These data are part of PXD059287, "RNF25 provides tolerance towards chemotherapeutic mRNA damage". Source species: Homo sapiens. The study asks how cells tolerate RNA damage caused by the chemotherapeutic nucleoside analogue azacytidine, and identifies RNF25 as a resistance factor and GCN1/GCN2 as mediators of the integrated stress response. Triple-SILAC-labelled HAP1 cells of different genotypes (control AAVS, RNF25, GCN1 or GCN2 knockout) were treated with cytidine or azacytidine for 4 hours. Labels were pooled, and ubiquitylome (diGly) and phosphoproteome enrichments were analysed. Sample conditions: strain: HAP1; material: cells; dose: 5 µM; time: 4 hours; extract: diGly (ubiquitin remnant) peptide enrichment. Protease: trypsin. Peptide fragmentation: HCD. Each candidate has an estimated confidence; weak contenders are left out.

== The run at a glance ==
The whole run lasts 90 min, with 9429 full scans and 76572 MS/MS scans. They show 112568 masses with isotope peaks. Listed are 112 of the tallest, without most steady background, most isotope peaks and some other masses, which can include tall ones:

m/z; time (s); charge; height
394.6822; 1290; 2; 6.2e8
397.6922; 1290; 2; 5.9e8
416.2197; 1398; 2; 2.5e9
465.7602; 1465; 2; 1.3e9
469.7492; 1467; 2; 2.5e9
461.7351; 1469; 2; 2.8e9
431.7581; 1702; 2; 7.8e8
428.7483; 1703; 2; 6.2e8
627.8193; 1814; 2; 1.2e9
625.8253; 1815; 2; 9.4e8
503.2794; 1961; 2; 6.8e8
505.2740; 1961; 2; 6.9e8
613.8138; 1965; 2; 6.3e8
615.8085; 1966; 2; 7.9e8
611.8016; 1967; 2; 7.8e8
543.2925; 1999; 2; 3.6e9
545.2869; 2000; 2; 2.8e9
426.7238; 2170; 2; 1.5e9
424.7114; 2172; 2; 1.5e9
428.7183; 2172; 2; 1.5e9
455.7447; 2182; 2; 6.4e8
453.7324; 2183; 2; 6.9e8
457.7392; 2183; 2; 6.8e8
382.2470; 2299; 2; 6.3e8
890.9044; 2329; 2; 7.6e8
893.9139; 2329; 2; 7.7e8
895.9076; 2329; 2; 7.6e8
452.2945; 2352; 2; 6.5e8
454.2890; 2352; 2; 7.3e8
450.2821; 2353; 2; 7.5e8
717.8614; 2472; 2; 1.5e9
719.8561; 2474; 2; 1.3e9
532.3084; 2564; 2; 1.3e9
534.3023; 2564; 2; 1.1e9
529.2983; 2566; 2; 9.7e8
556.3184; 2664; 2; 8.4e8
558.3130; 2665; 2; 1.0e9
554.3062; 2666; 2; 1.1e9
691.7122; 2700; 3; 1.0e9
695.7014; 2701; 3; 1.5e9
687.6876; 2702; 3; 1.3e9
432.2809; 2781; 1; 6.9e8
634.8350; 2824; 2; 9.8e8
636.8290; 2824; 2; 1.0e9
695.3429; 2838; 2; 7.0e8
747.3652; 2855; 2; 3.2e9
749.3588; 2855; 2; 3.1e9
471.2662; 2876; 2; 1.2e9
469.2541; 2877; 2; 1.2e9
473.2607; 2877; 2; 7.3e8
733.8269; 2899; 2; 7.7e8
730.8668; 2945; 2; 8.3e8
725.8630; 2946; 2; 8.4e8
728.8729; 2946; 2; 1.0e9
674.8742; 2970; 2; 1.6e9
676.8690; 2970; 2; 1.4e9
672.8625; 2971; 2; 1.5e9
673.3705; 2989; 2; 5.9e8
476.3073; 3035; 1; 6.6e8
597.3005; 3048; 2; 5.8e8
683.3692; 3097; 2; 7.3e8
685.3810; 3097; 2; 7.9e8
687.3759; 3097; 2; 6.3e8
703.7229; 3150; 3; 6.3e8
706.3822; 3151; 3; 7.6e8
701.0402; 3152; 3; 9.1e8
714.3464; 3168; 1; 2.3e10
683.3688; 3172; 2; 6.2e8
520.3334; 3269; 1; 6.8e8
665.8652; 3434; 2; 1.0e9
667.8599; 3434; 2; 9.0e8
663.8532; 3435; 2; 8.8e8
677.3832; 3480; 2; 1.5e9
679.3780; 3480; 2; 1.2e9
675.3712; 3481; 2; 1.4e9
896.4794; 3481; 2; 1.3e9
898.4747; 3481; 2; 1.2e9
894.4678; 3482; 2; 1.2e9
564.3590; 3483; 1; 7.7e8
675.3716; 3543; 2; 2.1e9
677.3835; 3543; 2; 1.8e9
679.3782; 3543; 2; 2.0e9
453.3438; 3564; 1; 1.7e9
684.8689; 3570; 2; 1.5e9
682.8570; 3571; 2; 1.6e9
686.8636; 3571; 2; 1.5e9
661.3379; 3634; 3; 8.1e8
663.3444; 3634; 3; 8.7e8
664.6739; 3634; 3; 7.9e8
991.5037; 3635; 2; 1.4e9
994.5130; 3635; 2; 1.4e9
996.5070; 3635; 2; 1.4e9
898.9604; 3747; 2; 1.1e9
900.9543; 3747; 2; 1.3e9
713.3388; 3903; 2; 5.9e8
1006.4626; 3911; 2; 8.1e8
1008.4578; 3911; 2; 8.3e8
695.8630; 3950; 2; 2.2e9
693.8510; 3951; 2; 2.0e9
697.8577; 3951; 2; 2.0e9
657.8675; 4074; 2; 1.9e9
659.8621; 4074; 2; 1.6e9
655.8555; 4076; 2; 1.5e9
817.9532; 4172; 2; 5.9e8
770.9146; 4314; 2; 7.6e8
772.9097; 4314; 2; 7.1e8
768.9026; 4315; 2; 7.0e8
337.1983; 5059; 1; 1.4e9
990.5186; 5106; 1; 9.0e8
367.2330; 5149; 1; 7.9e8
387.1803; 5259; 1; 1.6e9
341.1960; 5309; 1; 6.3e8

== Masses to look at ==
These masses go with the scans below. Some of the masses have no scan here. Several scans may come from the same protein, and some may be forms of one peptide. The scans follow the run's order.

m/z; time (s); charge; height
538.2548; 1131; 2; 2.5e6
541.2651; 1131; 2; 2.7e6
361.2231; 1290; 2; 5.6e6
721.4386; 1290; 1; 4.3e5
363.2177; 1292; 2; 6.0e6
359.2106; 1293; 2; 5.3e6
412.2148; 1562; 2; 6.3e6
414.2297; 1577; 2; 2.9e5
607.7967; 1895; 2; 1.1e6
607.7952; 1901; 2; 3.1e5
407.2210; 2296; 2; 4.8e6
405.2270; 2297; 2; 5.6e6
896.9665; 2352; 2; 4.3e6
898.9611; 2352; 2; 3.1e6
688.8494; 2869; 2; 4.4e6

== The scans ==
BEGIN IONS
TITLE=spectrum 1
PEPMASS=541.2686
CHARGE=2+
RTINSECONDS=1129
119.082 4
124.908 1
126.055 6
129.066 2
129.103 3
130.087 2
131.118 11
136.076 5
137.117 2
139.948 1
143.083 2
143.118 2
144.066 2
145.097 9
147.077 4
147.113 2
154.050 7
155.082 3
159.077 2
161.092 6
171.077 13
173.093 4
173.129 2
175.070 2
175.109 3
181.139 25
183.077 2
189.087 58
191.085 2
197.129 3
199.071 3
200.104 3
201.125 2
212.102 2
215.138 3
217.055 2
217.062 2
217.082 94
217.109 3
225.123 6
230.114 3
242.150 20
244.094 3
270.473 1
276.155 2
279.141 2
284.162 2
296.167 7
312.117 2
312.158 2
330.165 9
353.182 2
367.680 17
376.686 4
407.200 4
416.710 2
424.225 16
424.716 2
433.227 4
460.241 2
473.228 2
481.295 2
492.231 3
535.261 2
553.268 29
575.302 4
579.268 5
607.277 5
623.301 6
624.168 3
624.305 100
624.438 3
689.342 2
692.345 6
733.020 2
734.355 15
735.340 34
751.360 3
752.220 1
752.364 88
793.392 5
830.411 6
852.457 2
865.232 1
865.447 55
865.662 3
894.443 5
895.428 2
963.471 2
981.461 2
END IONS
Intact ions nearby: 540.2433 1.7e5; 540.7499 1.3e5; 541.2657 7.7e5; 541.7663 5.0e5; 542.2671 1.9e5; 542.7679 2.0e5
Sequence: SEIQAEQDR[+6.0201]
Confidence: high
Fragment matches: y1 (181.139), a2 (189.087), b2-H2O (199.071), internal QA (200.104), b2 (217.082), internal IQ (242.150), internal QD (244.094), y2-NH3 (279.141), y2 (296.167), b3-H2O (312.158), b3 (330.165), y6-H2O²⁺ (367.680), y6²⁺ (376.686), y3-NH3 (407.200), y3 (424.225), y7-NH3²⁺ (424.716), y7²⁺ (433.227), y4-H2O (535.261), y4 (553.268), y5-NH3 (607.277), y5 (624.305), y6-H2O (734.355), y6-NH3 (735.340), y6 (752.364), y7 (865.447)

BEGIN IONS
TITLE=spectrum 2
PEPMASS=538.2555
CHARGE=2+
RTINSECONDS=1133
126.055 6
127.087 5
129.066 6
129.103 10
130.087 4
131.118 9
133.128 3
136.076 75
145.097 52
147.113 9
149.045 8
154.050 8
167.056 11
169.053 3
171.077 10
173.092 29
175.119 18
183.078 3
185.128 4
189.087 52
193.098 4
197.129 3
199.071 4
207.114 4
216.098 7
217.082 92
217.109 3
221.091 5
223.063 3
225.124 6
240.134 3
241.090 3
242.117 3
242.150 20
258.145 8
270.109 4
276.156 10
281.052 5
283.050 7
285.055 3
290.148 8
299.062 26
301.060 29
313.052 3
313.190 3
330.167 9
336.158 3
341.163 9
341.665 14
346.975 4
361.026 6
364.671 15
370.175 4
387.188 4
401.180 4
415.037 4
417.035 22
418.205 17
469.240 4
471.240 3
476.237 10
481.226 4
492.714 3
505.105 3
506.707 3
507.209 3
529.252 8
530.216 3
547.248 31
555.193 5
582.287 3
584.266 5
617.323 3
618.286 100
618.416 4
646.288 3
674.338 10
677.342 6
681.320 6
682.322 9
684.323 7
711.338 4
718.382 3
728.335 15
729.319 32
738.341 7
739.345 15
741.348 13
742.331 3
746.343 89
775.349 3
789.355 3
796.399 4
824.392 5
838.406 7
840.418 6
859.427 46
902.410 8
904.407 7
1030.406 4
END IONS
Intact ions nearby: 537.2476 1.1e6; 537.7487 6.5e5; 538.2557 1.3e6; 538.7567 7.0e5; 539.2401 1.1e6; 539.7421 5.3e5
Against scan 1, this peptide measures about 6.03 Da lighter. Shared peaks include that scan's b2 and b3. Moved by the same mass: that scan's y1 to 175.119, y2 to 290.148, y3 to 418.205, y4 to 547.248, y5 to 618.286.
Sequence: SEIQAEQDR
Confidence: high
Fragment matches: y1 (175.119), a2 (189.087), b2-H2O (199.071), b2 (217.082), internal IQ (242.150), y2 (290.148), internal IQA (313.190), b3 (330.167), y6-H2O²⁺ (364.671), y3-NH3 (401.180), y3 (418.205), y4-NH3 (530.216), y4 (547.248), y5 (618.286), y6-H2O (728.335), y6-NH3 (729.319), y6 (746.343), y7 (859.427)

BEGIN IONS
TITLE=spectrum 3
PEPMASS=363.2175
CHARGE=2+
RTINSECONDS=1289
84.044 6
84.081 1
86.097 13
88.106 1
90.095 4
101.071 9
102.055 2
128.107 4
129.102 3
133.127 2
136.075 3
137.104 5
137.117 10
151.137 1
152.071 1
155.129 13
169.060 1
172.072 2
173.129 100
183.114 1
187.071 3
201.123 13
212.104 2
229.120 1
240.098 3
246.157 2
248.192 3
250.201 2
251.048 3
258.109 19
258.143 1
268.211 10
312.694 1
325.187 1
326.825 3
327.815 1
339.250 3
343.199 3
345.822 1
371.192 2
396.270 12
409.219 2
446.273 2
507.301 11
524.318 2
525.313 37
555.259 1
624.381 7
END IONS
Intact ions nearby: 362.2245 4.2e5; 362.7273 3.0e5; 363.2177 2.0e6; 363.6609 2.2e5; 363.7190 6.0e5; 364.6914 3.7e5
Sequence: TVEGALK[+8.0142]
Confidence: high
Fragment matches: immonium E-H2O (84.044), immonium L/I (86.097), immonium E (102.055), y1-H2O (137.117), y1 (155.129), internal EG-H2O (169.060), a2 (173.129), b2-H2O (183.114), internal EG (187.071), b2 (201.123), internal VE (229.120), internal EGA-H2O (240.098), y2-H2O (250.201), internal EGA (258.109), y2 (268.211), y6²⁺ (312.694), y3 (339.250), internal EGAL (371.192), y4 (396.270), y5-H2O (507.301), y5 (525.313), y6 (624.381)

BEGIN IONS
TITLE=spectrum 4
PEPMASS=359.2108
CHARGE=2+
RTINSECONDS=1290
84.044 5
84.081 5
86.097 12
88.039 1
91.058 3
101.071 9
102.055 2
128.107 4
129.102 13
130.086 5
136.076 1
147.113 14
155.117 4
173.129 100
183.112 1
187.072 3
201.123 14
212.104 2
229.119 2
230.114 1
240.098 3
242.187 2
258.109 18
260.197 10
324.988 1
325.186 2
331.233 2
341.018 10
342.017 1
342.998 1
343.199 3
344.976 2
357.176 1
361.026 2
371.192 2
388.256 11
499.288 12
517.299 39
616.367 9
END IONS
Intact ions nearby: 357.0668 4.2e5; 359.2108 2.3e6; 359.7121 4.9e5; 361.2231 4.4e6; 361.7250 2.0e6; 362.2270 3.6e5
Compared with scan 3, this peptide measures about 8.01 Da lighter. Shared peaks include scan 3's b2. Moved by the same mass: that scan's y1 to 147.113, y2 to 260.197, y3 to 331.233, y4 to 388.256, y5 to 517.299.
Sequence: TVEGALK
Confidence: high
Fragment matches: immonium E-H2O (84.044), immonium K-NH3 (84.081), immonium L/I (86.097), immonium E (102.055), y1-H2O (129.102), y1-NH3 (130.086), y1 (147.113), a2 (173.129), b2-H2O (183.112), internal EG (187.072), b2 (201.123), internal VE (229.119), internal EGA-H2O (240.098), y2-H2O (242.187), internal EGA (258.109), y2 (260.197), y3 (331.233), internal VEGA (357.176), internal EGAL (371.192), y4 (388.256), y5-H2O (499.288), y5 (517.299), y6 (616.367)

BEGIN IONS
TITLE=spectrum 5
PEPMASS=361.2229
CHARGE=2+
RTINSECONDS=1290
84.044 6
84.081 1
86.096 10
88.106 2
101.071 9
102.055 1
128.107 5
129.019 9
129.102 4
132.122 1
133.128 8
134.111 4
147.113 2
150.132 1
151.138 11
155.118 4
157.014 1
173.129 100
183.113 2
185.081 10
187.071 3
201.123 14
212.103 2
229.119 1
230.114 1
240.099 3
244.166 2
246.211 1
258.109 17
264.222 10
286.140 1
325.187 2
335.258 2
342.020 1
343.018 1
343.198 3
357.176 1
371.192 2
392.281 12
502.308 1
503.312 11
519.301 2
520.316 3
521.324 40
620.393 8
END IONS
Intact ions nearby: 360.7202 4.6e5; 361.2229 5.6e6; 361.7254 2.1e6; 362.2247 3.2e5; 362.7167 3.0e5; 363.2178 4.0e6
Relative to scan 4, the neutral mass is about 4.02 Da heavier. The peaks in common include that scan's b2. Moved by the same mass: scan 4's y1 to 151.138, y2 to 264.222, y3 to 335.258, y4 to 392.281, y5 to 521.324.
Sequence: TVEGALK[+4.0251]
Confidence: high
Fragment matches: immonium E-H2O (84.044), immonium L/I (86.096), immonium E (102.055), y1-H2O (133.128), y1-NH3 (134.111), y1 (151.138), a2 (173.129), b2-H2O (183.113), internal EG (187.071), b2 (201.123), internal VE (229.119), internal EGA-H2O (240.099), y2-H2O (246.211), internal EGA (258.109), y2 (264.222), internal VEG (286.140), y3 (335.258), internal VEGA (357.176), internal EGAL (371.192), y4 (392.281), y5-H2O (503.312), y5 (521.324), y6 (620.393)

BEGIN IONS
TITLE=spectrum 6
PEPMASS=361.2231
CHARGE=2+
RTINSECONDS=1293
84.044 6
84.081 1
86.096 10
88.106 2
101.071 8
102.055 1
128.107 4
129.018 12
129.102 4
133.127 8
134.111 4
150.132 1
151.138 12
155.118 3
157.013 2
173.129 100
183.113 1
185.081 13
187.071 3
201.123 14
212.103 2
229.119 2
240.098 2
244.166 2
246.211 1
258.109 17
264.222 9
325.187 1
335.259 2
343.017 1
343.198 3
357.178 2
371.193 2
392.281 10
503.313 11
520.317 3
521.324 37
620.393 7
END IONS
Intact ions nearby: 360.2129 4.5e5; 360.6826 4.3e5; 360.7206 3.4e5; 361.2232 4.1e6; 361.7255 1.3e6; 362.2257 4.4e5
Same precursor as scan 5 and at about the same time. The peaks in common include that scan's b2, y1, y2, y3, y4, y5 and y6.
Sequence: TVEGALK[+4.0251]
Confidence: high
Fragment matches: immonium E-H2O (84.044), immonium L/I (86.096), immonium E (102.055), y1-H2O (133.127), y1-NH3 (134.111), y1 (151.138), a2 (173.129), b2-H2O (183.113), internal EG (187.071), b2 (201.123), internal VE (229.119), internal EGA-H2O (240.098), y2-H2O (246.211), internal EGA (258.109), y2 (264.222), y3 (335.259), internal VEGA (357.178), internal EGAL (371.193), y4 (392.281), y5-H2O (503.313), y5 (521.324), y6 (620.393)

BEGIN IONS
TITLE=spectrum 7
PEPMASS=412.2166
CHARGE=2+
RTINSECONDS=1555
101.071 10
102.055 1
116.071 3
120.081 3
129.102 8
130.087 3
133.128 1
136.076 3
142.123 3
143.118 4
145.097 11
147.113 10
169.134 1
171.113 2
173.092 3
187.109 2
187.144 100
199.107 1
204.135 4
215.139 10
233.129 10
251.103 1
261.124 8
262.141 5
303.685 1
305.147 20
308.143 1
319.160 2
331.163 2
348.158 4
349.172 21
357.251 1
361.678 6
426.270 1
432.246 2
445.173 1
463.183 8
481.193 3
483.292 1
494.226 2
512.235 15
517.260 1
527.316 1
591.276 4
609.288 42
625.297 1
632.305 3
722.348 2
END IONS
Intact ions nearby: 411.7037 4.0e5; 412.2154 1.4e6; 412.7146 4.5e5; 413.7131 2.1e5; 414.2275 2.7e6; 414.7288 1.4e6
Sequence: TIPYSDK
Confidence: high
Fragment matches: y1-H2O (129.102), y1-NH3 (130.087), immonium Y (136.076), y1 (147.113), a2 (187.144), b2 (215.139), internal PY-CO (233.129), internal YS (251.103), internal PY (261.124), y2 (262.141), y5²⁺ (305.147), y3-H2O (331.163), internal PYS (348.158), y3 (349.172), internal PYSD (463.183), y4-H2O (494.226), y4 (512.235), y5-H2O (591.276), y5 (609.288)

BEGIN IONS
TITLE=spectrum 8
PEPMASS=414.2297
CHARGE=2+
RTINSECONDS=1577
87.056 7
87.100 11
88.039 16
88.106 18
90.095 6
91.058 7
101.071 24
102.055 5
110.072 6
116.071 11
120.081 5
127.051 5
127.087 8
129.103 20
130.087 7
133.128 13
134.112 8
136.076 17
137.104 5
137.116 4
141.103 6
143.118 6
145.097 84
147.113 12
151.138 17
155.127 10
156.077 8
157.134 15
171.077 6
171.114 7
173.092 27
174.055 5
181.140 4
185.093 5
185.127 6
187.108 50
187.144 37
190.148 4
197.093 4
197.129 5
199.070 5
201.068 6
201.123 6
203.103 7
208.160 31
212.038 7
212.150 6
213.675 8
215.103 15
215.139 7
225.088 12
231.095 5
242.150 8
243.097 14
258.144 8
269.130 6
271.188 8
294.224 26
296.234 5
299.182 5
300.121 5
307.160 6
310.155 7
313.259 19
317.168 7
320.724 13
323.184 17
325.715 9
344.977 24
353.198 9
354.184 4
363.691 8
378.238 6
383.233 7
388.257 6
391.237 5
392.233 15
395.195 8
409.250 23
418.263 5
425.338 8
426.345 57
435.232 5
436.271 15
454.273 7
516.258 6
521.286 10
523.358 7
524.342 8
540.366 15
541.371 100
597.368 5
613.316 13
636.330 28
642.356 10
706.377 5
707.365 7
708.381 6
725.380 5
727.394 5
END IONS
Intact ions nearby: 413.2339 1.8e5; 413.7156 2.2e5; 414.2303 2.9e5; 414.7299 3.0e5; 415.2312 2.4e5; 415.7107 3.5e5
Sequence: TIPYSDK[+4.0251]
Confidence: low
Fragment matches: immonium D (88.039), y1-H2O (133.128), y1-NH3 (134.112), immonium Y (136.076), y1 (151.138), a2 (187.144), b2-H2O (197.129), b2 (215.139), y5²⁺ (307.160), y3 (353.198), y4 (516.258), y5 (613.316), y6-H2O (708.381)

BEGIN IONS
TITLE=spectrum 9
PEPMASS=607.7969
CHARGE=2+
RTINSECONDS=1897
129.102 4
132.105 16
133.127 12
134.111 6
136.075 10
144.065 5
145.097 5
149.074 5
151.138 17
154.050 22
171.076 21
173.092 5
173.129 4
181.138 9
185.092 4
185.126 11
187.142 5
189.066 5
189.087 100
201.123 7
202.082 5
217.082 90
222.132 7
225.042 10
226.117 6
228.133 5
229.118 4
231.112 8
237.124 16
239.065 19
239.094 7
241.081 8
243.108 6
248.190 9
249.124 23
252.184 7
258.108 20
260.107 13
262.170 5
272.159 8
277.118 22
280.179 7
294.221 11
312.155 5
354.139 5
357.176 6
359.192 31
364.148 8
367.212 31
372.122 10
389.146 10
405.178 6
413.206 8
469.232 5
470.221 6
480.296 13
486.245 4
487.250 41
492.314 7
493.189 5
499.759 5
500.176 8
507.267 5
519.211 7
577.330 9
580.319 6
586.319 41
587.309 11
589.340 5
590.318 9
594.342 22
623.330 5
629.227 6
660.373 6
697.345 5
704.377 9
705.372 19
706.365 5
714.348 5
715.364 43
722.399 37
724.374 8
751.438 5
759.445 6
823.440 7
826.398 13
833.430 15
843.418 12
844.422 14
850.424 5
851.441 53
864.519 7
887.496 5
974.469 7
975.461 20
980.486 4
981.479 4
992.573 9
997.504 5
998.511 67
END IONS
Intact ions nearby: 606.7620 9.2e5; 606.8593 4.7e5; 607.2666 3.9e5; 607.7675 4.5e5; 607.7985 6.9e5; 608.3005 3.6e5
Sequence: SEFEQNLSEK[+4.0251]
Confidence: high
Fragment matches: y1-H2O (133.127), y1-NH3 (134.111), y1 (151.138), a2 (189.087), b2 (217.082), y2-H2O (262.170), y2 (280.179), b3 (364.148), y3 (367.212), internal FEQ (405.178), y4 (480.296), b4 (493.189), y8²⁺ (499.759), y5 (594.342), y6-NH3 (705.372), y6 (722.399), y7-H2O (833.430), y7 (851.441), y8-NH3 (981.479), y8 (998.511)

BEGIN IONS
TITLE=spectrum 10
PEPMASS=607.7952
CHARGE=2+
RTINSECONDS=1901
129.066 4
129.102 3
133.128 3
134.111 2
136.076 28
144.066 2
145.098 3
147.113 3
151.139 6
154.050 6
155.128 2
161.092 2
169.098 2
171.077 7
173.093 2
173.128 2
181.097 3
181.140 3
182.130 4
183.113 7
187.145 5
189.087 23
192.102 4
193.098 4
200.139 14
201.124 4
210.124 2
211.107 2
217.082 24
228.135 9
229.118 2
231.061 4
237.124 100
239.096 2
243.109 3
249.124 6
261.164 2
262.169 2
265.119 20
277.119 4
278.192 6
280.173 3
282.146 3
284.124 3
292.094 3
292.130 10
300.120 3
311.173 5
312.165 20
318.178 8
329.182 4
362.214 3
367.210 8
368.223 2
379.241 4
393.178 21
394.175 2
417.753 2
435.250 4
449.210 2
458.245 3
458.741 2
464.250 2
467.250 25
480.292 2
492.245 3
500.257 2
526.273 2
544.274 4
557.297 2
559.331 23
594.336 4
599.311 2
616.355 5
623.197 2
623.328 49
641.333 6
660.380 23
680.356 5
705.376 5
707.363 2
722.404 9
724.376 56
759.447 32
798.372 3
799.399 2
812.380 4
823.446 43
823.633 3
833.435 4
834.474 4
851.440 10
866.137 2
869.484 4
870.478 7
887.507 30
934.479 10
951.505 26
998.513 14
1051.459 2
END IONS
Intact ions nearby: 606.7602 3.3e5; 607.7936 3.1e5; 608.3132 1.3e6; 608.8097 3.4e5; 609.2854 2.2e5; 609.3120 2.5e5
The same precursor as scan 9 and at about the same time. Shared peaks include that scan's b2, y1, y3, y4, y5, y6, y7 and y8.
Sequence: SEFEQNLSEK[+4.0251]
Confidence: fairly high
Fragment matches: y1-H2O (133.128), y1-NH3 (134.111), y1 (151.139), a2 (189.087), b2 (217.082), y2-H2O (262.169), y3 (367.210), y4 (480.292), y5 (594.336), y6-NH3 (705.376), y6 (722.404), y7-H2O (833.435), y7 (851.440), y8 (998.513)

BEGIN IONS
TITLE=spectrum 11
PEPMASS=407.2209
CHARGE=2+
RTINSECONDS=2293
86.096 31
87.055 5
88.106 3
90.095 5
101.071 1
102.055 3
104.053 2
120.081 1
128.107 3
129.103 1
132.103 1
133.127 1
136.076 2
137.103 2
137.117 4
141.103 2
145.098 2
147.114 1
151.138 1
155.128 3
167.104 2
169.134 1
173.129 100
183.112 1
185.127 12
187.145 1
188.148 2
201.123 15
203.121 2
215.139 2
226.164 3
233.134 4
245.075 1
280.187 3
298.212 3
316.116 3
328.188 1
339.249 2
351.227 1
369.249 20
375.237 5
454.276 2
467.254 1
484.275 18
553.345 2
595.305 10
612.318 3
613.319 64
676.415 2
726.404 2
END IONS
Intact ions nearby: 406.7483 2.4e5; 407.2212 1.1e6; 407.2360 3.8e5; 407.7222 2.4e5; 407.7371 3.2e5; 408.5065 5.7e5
Sequence: SLEDALR[+10.0083]
Confidence: high
Fragment matches: immonium L/I (86.096), immonium E (102.055), a2 (173.129), b2-H2O (183.112), y1 (185.127), b2 (201.123), internal ED (245.075), y2 (298.212), internal EDA (316.116), y3 (369.249), y4-NH3 (467.254), y4 (484.275), y5-H2O (595.305), y5 (613.319), y6 (726.404)

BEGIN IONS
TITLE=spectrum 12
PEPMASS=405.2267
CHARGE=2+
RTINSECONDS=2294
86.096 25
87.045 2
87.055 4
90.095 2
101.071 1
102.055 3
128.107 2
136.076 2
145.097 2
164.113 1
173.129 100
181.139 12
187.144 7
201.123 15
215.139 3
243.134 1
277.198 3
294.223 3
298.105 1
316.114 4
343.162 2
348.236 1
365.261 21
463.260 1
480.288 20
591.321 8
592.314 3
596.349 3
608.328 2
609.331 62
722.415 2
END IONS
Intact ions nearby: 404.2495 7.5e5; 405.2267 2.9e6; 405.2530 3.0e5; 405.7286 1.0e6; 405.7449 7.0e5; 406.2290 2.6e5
Against scan 11, the neutral mass is about 3.99 Da lighter. The peaks in common include scan 11's b2. Moved by the same mass: that scan's y1 to 181.139, y2 to 294.223, y3 to 365.261, y4 to 480.288, y5 to 609.331.
Sequence: SLEDALR[+6.0201]
Confidence: high
Fragment matches: immonium L/I (86.096), immonium E (102.055), y1-NH3 (164.113), a2 (173.129), y1 (181.139), b2 (201.123), internal LE-CO (215.139), internal LE (243.134), y2-NH3 (277.198), y2 (294.223), internal EDA-H2O (298.105), internal EDA (316.114), y3-NH3 (348.236), y3 (365.261), y4-NH3 (463.260), y4 (480.288), y5-H2O (591.321), y5 (609.331), y6 (722.415)

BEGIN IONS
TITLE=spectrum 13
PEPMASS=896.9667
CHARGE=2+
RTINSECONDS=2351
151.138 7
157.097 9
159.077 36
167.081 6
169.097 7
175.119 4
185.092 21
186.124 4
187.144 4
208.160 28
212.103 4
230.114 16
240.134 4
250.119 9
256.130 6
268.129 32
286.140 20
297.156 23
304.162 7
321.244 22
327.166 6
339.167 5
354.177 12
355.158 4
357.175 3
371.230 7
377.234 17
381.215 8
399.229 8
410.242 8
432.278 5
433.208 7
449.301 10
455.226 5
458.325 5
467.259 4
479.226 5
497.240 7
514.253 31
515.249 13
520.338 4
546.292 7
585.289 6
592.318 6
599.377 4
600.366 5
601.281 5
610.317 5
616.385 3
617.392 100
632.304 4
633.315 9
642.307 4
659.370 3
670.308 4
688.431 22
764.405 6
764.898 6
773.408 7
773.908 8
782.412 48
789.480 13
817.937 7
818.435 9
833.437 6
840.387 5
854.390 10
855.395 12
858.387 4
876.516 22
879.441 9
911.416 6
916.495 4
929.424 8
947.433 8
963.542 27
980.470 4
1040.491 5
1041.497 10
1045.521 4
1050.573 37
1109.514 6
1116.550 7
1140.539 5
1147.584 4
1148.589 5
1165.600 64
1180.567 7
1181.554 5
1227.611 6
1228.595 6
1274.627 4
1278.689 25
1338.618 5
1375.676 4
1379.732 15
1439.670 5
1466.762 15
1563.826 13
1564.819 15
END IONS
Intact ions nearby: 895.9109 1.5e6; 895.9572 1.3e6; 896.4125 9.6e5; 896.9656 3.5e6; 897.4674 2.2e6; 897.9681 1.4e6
Sequence: SAAPSTLDSSSTAPAQLGK[+4.0251]
Confidence: high
Fragment matches: y1 (151.138), internal PS-CO (157.097), b2 (159.077), internal PS-H2O (167.081), internal AP (169.097), internal PS (185.092), y2 (208.160), b3-H2O (212.103), b3 (230.114), internal AAP (240.134), internal APS (256.130), internal PST-H2O (268.129), internal PST (286.140), internal PAQ (297.156), y3 (321.244), b4 (327.166), internal APST (357.175), internal PAQL (410.242), y4-NH3 (432.278), y4 (449.301), internal PAQLG (467.259), b6-H2O (497.240), internal PSTLD (514.253), b6 (515.249), y5 (520.338), y6-NH3 (600.366), internal PSTLDS (601.281), b7-H2O (610.317), y6 (617.392), y7 (688.431), y16-H2O²⁺ (773.408), y16-H2O²⁺+i (773.908), y16²⁺ (782.412), y8 (789.480), y17²⁺ (817.937), y17²⁺+i (818.435), y9 (876.516), y10 (963.542), y11 (1050.573), y12-H2O (1147.584), y12-H2O+i (1148.589), y12 (1165.600), y13 (1278.689), y14 (1379.732), y15 (1466.762), y16 (1563.826), y16+i (1564.819)

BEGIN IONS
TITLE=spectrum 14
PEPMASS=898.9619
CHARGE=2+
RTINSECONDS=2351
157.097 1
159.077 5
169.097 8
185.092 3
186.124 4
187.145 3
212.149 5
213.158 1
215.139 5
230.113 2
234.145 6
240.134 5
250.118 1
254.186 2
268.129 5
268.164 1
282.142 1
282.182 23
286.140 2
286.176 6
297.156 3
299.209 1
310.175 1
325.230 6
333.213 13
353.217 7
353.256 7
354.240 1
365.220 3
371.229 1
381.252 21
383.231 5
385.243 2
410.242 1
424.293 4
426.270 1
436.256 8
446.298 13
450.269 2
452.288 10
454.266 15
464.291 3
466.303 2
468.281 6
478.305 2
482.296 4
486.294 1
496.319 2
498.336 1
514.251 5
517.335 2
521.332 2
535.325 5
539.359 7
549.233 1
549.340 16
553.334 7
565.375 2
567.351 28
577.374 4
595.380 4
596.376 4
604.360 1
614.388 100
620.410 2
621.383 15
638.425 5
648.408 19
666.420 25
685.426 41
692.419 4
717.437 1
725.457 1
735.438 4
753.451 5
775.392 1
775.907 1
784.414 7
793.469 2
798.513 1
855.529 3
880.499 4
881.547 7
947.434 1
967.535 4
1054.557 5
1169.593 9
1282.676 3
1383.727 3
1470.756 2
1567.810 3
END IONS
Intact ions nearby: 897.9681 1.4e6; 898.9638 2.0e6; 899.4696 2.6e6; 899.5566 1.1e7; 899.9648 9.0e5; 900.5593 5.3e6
Against scan 13, this peptide measures about 3.99 Da heavier. The peaks in common include that scan's b2 and b3. Moved by the same mass: that scan's y2 to 212.149, y3 to 325.230, y6 to 621.383, y7 to 692.419, y8 to 793.469.
Sequence: SAAPSTLDSSSTAPAQLGK[+8.0142]
Confidence: fairly high
Fragment matches: b2 (159.077), y2 (212.149), b3 (230.113), y3 (325.230), y6-NH3 (604.360), y6 (621.383), y7 (692.419), y16²⁺ (784.414), y8 (793.469), y9 (880.499), y10 (967.535), y11 (1054.557), y12 (1169.593), y13 (1282.676), y14 (1383.727), y15 (1470.756), y16 (1567.810)

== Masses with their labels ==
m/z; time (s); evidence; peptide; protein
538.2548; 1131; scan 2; SEIQAEQDR; IMMT
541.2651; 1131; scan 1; SEIQAEQDR[+6.0201]; IMMT
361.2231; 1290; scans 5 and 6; TVEGALK[+4.0251]; IMMT
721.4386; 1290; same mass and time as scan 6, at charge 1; TVEGALK[+4.0251]; IMMT
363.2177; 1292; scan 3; TVEGALK[+8.0142]; IMMT
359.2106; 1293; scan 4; TVEGALK; IMMT
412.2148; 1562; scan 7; TIPYSDK; IMMT
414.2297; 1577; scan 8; TIPYSDK[+4.0251] (only a guess); IMMT, if the peptide is right
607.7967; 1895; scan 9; SEFEQNLSEK[+4.0251]; IMMT
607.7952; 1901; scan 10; SEFEQNLSEK[+4.0251]; IMMT
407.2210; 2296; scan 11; SLEDALR[+10.0083]; IMMT
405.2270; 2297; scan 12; SLEDALR[+6.0201]; IMMT
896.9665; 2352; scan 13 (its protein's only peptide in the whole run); SAAPSTLDSSSTAPAQLGK[+4.0251]; SRPRB (rests on one peptide)
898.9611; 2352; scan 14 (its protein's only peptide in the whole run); SAAPSTLDSSSTAPAQLGK[+8.0142]; SRPRB (rests on one peptide)
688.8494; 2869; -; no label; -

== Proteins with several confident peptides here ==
- Scans 1, 2, 3, 4, 5, 6, 7, 9, 10, 11 and 12: 5 peptides of MICOS complex subunit MIC60 (IMMT, Q16891). These scans cover residues 78-84, 223-229, 276-282, 458-466 and 507-516 of its 758 residues. Scan 8 may belong here too.